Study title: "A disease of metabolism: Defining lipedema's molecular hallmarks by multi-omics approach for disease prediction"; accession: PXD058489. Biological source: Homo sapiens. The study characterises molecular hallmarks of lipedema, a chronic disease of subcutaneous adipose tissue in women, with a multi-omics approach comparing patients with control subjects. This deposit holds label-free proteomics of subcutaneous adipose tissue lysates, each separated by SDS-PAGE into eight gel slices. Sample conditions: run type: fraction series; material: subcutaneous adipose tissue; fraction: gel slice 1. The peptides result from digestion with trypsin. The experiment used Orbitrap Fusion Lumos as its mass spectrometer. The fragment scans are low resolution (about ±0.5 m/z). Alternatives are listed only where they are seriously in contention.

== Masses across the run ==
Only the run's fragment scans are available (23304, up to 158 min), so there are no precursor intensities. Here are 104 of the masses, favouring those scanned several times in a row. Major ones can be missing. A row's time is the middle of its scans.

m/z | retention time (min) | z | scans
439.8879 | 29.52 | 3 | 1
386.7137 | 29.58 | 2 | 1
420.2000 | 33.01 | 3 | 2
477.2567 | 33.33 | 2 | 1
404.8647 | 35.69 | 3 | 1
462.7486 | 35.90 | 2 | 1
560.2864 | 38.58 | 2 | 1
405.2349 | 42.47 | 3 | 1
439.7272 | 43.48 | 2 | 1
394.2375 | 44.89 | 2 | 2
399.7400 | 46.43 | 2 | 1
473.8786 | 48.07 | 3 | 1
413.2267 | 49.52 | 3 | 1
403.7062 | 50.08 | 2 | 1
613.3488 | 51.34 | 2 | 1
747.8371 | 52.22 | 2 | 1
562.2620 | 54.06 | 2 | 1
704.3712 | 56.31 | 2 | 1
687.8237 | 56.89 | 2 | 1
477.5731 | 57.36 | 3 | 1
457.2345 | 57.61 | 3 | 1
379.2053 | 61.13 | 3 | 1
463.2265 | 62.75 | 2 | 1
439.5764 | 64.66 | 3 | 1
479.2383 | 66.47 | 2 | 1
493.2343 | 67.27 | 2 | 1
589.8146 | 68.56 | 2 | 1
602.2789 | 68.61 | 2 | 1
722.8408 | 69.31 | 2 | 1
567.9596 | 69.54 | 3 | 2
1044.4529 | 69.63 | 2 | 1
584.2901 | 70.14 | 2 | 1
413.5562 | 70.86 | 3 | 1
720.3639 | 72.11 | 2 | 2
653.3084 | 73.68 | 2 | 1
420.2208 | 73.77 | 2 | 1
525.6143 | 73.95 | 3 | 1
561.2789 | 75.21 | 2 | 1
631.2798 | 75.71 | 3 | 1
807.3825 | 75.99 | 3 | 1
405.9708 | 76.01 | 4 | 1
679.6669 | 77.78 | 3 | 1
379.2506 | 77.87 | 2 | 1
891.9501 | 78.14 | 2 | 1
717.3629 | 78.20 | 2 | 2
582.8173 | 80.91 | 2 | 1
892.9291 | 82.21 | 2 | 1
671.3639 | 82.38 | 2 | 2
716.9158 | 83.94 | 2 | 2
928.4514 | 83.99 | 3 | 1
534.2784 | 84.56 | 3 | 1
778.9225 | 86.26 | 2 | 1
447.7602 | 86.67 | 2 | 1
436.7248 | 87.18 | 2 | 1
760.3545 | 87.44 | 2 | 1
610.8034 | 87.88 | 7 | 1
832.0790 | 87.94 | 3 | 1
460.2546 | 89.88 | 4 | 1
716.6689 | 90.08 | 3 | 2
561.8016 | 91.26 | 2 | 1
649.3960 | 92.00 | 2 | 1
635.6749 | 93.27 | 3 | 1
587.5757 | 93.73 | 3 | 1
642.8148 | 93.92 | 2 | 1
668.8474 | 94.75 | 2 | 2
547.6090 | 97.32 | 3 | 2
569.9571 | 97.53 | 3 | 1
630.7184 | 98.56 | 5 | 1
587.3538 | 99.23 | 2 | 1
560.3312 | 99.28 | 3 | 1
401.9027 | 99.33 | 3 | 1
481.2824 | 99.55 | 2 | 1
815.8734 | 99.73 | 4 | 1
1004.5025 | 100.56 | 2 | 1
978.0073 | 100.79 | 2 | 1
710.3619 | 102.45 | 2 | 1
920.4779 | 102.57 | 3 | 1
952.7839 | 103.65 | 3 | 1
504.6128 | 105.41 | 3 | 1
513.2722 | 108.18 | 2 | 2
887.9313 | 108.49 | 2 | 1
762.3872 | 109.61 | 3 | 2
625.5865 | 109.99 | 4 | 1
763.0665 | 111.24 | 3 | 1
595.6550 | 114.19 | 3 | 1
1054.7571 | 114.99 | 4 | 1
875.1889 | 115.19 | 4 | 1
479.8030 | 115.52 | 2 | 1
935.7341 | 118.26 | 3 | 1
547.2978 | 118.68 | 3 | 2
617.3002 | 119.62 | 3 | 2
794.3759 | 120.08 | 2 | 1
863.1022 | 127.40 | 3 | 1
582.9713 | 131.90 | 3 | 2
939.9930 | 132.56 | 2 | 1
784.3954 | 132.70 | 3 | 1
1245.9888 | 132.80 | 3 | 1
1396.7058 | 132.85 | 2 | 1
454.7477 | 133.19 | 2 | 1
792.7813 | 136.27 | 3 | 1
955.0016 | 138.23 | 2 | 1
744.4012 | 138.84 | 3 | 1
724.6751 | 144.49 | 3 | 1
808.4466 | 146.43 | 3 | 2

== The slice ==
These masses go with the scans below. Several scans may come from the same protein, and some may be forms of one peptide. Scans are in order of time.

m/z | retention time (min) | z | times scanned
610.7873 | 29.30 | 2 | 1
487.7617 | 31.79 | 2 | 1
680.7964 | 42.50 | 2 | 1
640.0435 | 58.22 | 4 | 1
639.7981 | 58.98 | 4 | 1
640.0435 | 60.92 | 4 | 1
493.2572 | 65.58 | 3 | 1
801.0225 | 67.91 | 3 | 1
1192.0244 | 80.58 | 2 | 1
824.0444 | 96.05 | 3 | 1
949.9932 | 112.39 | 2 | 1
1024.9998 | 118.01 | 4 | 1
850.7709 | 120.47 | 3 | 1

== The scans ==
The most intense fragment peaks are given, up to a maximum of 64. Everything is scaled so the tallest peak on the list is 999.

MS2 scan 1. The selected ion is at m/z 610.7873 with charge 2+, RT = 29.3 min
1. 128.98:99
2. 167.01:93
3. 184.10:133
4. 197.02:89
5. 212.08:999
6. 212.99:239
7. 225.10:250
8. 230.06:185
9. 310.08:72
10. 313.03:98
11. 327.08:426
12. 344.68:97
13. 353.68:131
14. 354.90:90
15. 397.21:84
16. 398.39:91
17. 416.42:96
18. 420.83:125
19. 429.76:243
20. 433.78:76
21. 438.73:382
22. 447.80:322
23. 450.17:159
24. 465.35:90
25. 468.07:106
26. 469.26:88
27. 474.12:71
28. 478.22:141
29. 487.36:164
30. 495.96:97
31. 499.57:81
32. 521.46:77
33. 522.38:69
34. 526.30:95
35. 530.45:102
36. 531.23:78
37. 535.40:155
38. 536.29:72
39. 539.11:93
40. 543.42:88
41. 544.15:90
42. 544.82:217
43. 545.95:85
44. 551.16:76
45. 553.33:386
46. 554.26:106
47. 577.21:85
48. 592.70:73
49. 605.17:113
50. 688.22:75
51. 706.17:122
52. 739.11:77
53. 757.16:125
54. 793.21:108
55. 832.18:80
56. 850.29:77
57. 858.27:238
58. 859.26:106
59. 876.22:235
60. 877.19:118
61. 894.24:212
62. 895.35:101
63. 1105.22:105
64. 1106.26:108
Candidate: HSKDHTSTPNP (confident, 99%)
From: Ankyrin-1 (ANK1, P16157)
Assigned peaks: a2 (197.02) | y2-H2O (212.08) | b2 (225.10) | y2 (230.06) | y3-NH3 (310.08) | y3 (327.08) | b8-H2O^2 (438.73) | b8^2 (447.80) | b4-H2O (450.17) | b4 (468.07) | b10^2 (553.33) | b5 (605.17) | b6-H2O (688.22) | b6 (706.17) | b7 (793.21) | y8-H2O (850.29) | b8-H2O (876.22) | b8-H2O M+1 (877.19) | b8 (894.24) | b8 M+1 (895.35)

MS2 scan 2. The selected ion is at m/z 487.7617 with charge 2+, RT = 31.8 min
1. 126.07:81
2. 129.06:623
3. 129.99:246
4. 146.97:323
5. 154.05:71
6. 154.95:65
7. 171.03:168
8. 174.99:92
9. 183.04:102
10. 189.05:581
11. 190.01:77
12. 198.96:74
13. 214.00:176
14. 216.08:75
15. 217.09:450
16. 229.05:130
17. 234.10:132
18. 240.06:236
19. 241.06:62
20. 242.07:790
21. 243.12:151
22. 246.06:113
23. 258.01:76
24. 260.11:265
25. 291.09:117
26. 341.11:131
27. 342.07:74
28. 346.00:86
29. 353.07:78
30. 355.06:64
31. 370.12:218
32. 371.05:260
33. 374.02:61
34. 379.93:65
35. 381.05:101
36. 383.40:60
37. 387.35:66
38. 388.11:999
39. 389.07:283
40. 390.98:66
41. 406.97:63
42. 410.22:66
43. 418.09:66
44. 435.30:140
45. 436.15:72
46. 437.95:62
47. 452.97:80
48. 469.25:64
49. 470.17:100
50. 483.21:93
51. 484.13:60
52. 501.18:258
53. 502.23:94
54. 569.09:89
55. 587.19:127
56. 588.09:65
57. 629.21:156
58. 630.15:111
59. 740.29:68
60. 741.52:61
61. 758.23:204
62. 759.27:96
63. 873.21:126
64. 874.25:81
Candidate: SEEKLPGSK (confident, 99%)
From: Ankyrin-1 (ANK1, P16157)
Assigned peaks: y1-H2O (129.06) | y1 (146.97) | a2 (189.05) | b2-H2O (198.96) | y2-H2O (216.08) | b2 (217.09) | y2 (234.10) | y5-H2O^2 (242.07) | y3 (291.09) | b3 (346.00) | y4-H2O (370.12) | y4-NH3 or b7^2 (371.05) | y4 (388.11) | y4 M+1 (389.07) | y5-H2O (483.21) | y5 (501.18) | y5 M+1 (502.23) | b5-H2O (569.09) | b5 (587.19) | b5 M+1 (588.09) | y6 (629.21) | y7-H2O (740.29) | y7 (758.23) | y7 M+1 (759.27)

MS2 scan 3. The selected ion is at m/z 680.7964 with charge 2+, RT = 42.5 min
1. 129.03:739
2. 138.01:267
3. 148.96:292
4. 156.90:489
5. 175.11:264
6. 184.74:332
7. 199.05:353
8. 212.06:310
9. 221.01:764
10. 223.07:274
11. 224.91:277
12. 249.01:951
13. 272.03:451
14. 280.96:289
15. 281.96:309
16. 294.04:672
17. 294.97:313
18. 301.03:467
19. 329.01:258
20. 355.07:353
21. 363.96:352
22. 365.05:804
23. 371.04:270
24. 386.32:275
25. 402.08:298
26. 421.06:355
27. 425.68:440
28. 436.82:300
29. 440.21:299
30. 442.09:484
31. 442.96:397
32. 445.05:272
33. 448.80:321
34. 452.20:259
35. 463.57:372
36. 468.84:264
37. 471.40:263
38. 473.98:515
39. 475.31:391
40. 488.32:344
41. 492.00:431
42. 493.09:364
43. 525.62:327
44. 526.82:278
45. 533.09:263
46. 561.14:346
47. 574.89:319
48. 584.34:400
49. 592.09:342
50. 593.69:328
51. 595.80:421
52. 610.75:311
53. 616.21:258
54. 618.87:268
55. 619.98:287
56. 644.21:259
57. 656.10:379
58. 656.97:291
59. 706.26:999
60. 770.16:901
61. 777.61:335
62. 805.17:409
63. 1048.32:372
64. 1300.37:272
Candidate: M[+15.9949]TDQVNYQAM[+15.9949]K (confident, 99%)
From: Multimerin-1 (MMRN1, Q13201)
Assigned peaks: y1-H2O (129.03) | a2 (221.01) | b2 (249.01) | y2 (294.04) | y5^2 (329.01) | b3 (363.96) | y3 (365.05) | b4-H2O (473.98) | b4 (492.00) | y5 (656.10) | y6 (770.16)

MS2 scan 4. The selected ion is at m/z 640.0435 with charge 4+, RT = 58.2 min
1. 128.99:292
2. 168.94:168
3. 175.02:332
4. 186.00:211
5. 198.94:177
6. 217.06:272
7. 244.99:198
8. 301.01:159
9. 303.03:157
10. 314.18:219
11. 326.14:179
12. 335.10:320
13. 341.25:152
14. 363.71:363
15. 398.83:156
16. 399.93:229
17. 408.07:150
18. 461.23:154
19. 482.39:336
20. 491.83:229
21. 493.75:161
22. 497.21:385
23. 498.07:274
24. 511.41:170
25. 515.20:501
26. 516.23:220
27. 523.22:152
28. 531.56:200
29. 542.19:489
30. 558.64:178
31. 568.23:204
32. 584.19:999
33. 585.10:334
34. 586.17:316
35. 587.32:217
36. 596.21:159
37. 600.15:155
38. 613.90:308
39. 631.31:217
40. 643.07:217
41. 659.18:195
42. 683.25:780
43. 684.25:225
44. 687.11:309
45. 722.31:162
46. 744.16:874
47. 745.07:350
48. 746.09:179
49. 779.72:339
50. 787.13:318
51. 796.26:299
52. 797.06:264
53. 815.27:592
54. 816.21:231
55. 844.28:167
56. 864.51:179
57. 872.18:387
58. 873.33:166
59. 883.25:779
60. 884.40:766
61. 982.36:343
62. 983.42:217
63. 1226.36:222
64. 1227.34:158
Candidate: RQDDATGAGQDSEN[+0.9840]EVSLVSGHQR (fairly confident, 90%)
From: Ankyrin-1 (ANK1, P16157)
Assigned peaks: a1 (128.99) | y1 (175.02) | y2 (303.03) | y7^2 (398.83) | b3 (399.93) | b8^2 (408.07) | y9^2 or b10-H2O^2 (491.83) | y4 (497.21) | b4 (515.20) | b4 M+1 (516.23) | b5-H2O (568.23) | y5 (584.19) | y5 M+1 (585.10) | y11^2 (613.90) | a6 (659.18) | y6 (683.25) | y6 M+1 (684.25) | b6 (687.11) | y13^2 (722.31) | b7 (744.16) | b7 M+1 (745.07) | y7 (796.26) | b8 (815.27) | b8 M+1 (816.21) | a9 (844.28) | b9 or y16^2 (872.18) | y8 (883.25) | y9 (982.36) | y9 M+1 (983.42) | y11 (1226.36) | y11 M+1 (1227.34)

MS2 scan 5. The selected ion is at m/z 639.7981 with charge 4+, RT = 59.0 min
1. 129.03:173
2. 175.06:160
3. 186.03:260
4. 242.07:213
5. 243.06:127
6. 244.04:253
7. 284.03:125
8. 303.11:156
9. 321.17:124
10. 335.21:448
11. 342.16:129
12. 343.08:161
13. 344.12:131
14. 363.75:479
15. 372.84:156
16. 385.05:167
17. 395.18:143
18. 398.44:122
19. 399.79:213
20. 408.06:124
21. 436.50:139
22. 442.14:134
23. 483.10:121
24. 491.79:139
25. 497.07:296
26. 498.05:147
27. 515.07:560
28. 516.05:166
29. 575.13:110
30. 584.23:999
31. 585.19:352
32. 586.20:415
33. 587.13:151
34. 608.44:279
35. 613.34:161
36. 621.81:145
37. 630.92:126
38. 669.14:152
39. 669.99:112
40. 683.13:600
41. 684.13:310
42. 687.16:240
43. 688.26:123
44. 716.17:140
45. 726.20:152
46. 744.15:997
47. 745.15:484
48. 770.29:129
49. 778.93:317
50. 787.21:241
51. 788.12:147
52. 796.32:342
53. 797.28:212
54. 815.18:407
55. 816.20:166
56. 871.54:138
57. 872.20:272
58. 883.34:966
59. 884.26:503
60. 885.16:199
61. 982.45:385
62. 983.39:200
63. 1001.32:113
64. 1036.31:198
Relative to scan 4, this peptide measures about 0.98 Da lighter. Shared peaks include scan 4's b8^2, y1, y2, y5, y6, y7, y8 and y9.
Candidate: RQDDATGAGQDSENEVSLVSGHQR (confident, 99%)
From: Ankyrin-1 (ANK1, P16157)
Assigned peaks: a1 (129.03) | y1 (175.06) | y2 (303.11) | y6^2 (342.16) | b8^2 (408.06) | b9^2 (436.50) | y8^2 (442.14) | y9^2 or b10-H2O^2 (491.79) | y4 or b4-H2O (497.07) | b4 (515.07) | b4 M+1 (516.05) | y5 (584.23) | y5 M+1 (585.19) | b5 (586.20) | b5 M+1 (587.13) | y11^2 (613.34) | y6 (683.13) | y6 M+1 (684.13) | b6 (687.16) | b6 M+1 (688.26) | a7 (716.17) | b7-H2O (726.20) | b7 (744.15) | b7 M+1 (745.15) | y14^2 (778.93) | a8 (787.21) | y7 (796.32) | y7 M+1 (797.28) | b8 (815.18) | b8 M+1 (816.20) | y16^2 (871.54) | b9 (872.20) | y8 (883.34) | y8 M+1 (884.26) | y9 (982.45) | y9 M+1 (983.39)

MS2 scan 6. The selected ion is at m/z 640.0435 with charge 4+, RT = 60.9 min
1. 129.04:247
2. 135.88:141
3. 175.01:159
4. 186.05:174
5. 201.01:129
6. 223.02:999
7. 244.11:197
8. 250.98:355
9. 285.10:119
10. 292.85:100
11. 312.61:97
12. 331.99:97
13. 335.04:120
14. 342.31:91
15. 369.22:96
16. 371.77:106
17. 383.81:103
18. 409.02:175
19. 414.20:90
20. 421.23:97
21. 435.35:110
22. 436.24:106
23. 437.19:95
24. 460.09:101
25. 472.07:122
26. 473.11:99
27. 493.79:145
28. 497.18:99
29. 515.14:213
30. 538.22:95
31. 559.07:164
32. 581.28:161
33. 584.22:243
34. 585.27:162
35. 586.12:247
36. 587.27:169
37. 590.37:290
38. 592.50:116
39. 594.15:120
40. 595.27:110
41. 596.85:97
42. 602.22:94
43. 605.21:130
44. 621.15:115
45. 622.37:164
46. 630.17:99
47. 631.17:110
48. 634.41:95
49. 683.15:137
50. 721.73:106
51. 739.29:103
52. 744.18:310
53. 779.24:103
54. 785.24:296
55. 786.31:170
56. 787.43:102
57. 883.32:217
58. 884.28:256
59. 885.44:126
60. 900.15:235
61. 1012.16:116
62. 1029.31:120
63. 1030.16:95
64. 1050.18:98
Same precursor as scan 4, but 3 min later. The peaks in common include scan 4's b4, b7, y1, y4, y5, y6 and y8.
Candidate: RQDDATGAGQDSEN[+0.9840]EVSLVSGHQR (leaning, 70%) or RQDDATGAGQ[+0.9840]DSENEVSLVSGHQR (doubtful, 15%) or something else (doubtful, 15%)
From: Ankyrin-1 (ANK1, P16157)
Assigned peaks under the best match: a1 (129.04) | y1 (175.01) | b2 or y2-H2O (285.10) | y6^2 (342.31) | y4 (497.18) | b4 (515.14) | y5 (584.22) | b5 (586.12) | y6 (683.15) | y13^2 (721.73) | b7 (744.18) | y8 (883.32)

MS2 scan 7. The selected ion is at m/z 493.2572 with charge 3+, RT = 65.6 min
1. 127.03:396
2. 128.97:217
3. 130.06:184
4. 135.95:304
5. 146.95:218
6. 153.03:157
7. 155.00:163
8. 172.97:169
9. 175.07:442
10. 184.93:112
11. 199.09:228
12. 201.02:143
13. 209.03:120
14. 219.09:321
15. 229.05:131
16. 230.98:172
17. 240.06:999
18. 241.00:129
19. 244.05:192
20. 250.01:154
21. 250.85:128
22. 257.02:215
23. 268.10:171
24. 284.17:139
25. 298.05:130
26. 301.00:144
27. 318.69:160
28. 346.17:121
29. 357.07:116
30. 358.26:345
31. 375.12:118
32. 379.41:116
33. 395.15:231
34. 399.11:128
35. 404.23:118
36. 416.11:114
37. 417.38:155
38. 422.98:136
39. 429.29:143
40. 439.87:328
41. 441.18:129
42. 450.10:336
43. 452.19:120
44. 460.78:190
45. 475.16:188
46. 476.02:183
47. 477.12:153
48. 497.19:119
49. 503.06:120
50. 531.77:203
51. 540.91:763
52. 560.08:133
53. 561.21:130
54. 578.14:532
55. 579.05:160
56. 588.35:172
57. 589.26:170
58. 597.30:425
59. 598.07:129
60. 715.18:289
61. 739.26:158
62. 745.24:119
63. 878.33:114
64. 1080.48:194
Candidate: DQLRSTNEHLHK (fairly confident, 95%)
From: Isoform 3 of Dystonin (DST, Q03001-3)
Assigned peaks: y1 (146.95) | b2 (244.05) | y2 (284.17) | b5^2 (301.00) | b3 (357.07) | b10^3 or b7-H2O^2 (399.11) | y7^2 (439.87) | b9^2 (540.91) | y7 (878.33)

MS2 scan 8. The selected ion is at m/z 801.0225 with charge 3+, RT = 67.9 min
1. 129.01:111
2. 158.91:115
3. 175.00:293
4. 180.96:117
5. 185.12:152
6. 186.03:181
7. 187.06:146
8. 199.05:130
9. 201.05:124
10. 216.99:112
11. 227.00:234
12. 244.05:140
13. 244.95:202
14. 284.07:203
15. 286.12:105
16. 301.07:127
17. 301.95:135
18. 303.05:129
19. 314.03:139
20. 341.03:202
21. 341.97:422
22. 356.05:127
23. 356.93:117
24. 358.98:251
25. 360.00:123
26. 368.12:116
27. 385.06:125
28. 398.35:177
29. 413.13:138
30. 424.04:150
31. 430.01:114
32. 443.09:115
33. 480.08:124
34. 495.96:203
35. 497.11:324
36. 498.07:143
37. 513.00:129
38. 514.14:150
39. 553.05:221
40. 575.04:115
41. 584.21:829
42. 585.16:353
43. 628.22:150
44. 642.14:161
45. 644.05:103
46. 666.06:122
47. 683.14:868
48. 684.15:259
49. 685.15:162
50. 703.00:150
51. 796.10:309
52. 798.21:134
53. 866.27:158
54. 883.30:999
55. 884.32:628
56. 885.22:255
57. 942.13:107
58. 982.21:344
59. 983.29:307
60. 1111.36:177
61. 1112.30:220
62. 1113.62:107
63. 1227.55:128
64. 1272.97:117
Candidate: QDDATGAGQDSEN[+0.9840]EVSLVSGHQR (doubtful, 30%) or QDDATGAGQ[+0.9840]DSENEVSLVSGHQR (doubtful, 5%) or something else (leaning, 65%)
From: Ankyrin-1 (ANK1, P16157), if the peptide is right
Assigned peaks under the best match: y1 (175.00) | b2-NH3 (227.00) | b2 (244.05) | b3-H2O (341.03) | b3-NH3 or y6^2 (341.97) | b3 (358.98) | b4 (430.01) | y4-NH3 or b10^2 (480.08) | y4 (497.11) | y4 M+1 (498.07) | b5-H2O (513.00) | y5 (584.21) | y5 M+1 (585.16) | b7-NH3 (642.14) | y6 (683.14) | y6 M+1 (684.15) | y7 (796.10) | y8-NH3 (866.27) | y8 (883.30) | y8 M+1 (884.32) | b10-NH3 (942.13) | y9 (982.21) | y10 (1111.36)

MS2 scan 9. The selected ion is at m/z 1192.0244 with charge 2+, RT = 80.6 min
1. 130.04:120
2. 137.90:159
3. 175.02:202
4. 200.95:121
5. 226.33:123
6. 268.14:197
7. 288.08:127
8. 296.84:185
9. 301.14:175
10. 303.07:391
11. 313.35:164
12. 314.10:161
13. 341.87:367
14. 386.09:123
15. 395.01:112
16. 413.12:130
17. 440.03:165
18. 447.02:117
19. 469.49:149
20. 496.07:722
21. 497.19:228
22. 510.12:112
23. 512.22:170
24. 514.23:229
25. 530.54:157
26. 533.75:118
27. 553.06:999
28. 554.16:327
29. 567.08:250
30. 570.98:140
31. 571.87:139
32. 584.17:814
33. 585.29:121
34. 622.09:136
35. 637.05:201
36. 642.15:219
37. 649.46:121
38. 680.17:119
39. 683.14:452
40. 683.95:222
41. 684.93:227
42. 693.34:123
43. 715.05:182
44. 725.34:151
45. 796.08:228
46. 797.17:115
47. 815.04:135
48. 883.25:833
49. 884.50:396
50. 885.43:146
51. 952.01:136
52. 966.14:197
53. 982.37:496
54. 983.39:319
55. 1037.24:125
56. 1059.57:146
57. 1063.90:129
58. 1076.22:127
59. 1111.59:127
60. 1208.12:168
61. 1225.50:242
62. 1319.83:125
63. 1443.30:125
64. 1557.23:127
Against scan 5, this peptide measures about 173.13 Da lighter. The peaks in common include that scan's y1, y2, y5, y6, y7, y8 and y9. Shifted by that mass: that scan's b4 to 341.87 (b3 here), b5 to 413.12 (b4 here), b6 to 514.23 (b5 here), b7 to 570.98 (b6 here), b8 to 642.15 (b7 here).
Candidate: [-17.0265]-QDDATGAGQDSENEVSLVSGHQR (confident, 99%)
From: Ankyrin-1 (ANK1, P16157)
Assigned peaks: y1 (175.02) | y2 (303.07) | a3 (314.10) | b3 (341.87) | b4-H2O (395.01) | b4 (413.12) | y3 (440.03) | b5-H2O (496.07) | b5 (514.23) | b6-H2O (553.06) | b6-H2O M+1 (554.16) | y5-NH3 (567.08) | b6 (570.98) | y5 (584.17) | y5 M+1 (585.29) | b7 (642.15) | y6 (683.14) | y6 M+1 (683.95) | y7 (796.08) | y7 M+1 (797.17) | y8 (883.25) | y9 (982.37) | y9 M+1 (983.39) | y10 (1111.59) | y11 (1225.50)

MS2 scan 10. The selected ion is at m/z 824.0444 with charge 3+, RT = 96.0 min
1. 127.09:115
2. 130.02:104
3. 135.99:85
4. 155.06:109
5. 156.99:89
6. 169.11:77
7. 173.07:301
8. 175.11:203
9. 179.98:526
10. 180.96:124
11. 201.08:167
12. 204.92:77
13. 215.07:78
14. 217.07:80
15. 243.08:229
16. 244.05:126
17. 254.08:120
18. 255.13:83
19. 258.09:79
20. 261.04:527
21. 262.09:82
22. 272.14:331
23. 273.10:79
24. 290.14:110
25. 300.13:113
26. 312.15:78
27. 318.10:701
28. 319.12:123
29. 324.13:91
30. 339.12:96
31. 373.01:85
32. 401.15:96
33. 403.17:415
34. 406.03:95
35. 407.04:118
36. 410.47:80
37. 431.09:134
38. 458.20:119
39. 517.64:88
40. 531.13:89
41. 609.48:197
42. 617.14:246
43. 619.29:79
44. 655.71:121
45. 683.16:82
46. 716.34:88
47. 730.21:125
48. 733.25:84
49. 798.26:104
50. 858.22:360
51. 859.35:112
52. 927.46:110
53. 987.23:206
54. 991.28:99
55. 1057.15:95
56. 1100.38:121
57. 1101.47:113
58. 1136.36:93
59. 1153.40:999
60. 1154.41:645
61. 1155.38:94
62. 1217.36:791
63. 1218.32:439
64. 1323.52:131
Candidate: [+43.0058]-AEDSDATGHEWKLEGALSEEPR (leaning, 70%) or AEDSDATGHEWK[+43.0058]LEGALSEEPR (doubtful, 10%) or something else (doubtful, 20%)
From: Ankyrin-1 (ANK1, P16157), if the peptide is right
Assigned peaks under the best match: y1-H2O (156.99) | y1 (175.11) | b3^2 (179.98) | y3^2 (201.08) | y2-H2O (254.08) | y2 (272.14) | y3 (401.15) | y11^3 (410.47) | y5 (617.14) | y6 (730.21) | b7 or b13-H2O^2 (733.25) | y8 (858.22) | y8 M+1 (859.35) | b17^2 (927.46) | y9 (987.23) | y10 (1100.38)

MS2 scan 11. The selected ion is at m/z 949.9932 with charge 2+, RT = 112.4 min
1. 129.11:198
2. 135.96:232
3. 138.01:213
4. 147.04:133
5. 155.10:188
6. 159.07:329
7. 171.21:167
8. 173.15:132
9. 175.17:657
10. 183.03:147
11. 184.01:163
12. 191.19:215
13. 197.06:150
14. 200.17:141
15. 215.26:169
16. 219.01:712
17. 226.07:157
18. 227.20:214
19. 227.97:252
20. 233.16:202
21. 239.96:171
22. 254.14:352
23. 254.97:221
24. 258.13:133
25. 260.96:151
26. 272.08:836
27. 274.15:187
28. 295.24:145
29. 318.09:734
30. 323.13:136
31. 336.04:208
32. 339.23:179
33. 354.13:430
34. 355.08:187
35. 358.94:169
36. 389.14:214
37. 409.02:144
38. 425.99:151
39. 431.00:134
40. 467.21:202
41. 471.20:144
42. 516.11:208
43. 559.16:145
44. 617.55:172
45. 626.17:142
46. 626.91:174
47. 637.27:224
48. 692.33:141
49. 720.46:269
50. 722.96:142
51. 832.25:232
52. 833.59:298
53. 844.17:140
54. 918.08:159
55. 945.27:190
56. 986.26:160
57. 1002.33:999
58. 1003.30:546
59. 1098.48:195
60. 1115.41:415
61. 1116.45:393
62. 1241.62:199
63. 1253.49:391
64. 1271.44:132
Candidate: M[+15.9949]AVISEHLGLSWAELAR (confident, 99%)
From: Ankyrin-1 (ANK1, P16157)
Assigned peaks: immonium W (159.07) | y1 (175.17) | b2 (219.01) | y2-H2O (227.97) | b3 (318.09) | y3 (358.94) | b4 (431.00) | y4-NH3 (471.20) | y5 (559.16) | y11^2 (626.91) | y7 (832.25) | y8 (945.27) | y9 (1002.33) | y9 M+1 (1003.30) | y10-NH3 (1098.48) | y10 (1115.41)

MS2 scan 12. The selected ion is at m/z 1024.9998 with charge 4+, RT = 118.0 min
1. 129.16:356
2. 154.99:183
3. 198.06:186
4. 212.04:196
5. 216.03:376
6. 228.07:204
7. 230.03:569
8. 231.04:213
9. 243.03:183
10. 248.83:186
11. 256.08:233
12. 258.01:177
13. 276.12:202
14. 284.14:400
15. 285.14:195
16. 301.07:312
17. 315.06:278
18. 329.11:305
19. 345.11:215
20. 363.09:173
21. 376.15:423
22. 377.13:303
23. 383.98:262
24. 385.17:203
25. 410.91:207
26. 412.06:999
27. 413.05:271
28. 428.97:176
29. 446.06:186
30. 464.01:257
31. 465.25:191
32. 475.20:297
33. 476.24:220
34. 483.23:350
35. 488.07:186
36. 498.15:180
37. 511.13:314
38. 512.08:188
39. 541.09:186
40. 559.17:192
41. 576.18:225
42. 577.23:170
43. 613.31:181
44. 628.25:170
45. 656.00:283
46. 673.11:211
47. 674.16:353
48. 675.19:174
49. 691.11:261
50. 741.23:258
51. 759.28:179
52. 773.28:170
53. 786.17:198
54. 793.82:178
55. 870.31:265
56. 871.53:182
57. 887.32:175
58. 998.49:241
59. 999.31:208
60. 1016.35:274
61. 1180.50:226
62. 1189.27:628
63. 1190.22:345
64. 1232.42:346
Candidate: NTFTQVVQGNEFQNIPGEQVTEEQFTDEQGNIVTKK (fairly confident, 90%)
From: Ankyrin-1 (ANK1, P16157)
Assigned peaks: b2 (216.03) | y2-NH3 (258.01) | b3 (363.09) | y3 (376.15) | b4-H2O (446.06) | b4 (464.01) | y4 (475.20) | b6-H2O (673.11) | b6-NH3 (674.16) | b6-NH3 M+1 (675.19) | b6 (691.11) | y7 (759.28) | b7-NH3 (773.28) | y8-NH3 (870.31) | y8 (887.32) | y9 (1016.35) | y21^2 (1189.27) | y11 (1232.42)

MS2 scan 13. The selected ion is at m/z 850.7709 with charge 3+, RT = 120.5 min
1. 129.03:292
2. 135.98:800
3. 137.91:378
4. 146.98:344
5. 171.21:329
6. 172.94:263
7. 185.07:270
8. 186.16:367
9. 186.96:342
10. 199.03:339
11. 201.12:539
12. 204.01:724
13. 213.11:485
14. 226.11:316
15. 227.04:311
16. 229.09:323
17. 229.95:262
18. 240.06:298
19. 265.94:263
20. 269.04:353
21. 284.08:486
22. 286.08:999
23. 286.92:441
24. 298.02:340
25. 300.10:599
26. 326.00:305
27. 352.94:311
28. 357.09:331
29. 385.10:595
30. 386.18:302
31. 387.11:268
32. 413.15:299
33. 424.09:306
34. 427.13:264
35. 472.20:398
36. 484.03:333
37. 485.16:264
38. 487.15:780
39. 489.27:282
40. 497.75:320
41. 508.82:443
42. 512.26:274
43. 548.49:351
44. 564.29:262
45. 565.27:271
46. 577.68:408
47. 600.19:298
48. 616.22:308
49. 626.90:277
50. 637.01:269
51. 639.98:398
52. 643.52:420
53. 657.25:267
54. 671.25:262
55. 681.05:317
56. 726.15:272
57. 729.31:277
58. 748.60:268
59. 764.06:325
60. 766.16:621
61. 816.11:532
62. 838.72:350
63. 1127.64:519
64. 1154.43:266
Candidate: no peptide assigned

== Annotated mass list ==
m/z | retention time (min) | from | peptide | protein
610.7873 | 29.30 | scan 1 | HSKDHTSTPNP | ANK1
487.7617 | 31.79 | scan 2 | SEEKLPGSK | ANK1
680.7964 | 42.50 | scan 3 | M[+15.9949]TDQVNYQAM[+15.9949]K | MMRN1
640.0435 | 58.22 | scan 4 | RQDDATGAGQDSEN[+0.9840]EVSLVSGHQR | ANK1
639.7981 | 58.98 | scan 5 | RQDDATGAGQDSENEVSLVSGHQR | ANK1
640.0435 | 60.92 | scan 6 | RQDDATGAGQDSEN[+0.9840]EVSLVSGHQR (site uncertain) | ANK1
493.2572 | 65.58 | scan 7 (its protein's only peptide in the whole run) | DQLRSTNEHLHK | DST (rests on one peptide)
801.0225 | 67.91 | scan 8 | QDDATGAGQDSEN[+0.9840]EVSLVSGHQR (only a guess) | ANK1, if the peptide is right
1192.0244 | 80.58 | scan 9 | [-17.0265]-QDDATGAGQDSENEVSLVSGHQR | ANK1
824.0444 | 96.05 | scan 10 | [+43.0058]-AEDSDATGHEWKLEGALSEEPR (uncertain) | ANK1, if the peptide is right
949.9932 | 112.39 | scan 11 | M[+15.9949]AVISEHLGLSWAELAR | ANK1
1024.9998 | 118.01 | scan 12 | NTFTQVVQGNEFQNIPGEQVTEEQFTDEQGNIVTKK | ANK1
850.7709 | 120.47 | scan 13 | unassigned | -

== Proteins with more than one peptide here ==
- Scans 1, 2, 4, 5, 6, 9, 11 and 12: 6 peptides of Ankyrin-1 (ANK1, P16157). These scans cover residues 1407-1423, 1646-1678, 1791-1826 and 1871-1881 of its 1881 residues. Scans 8 and 10 may belong here too.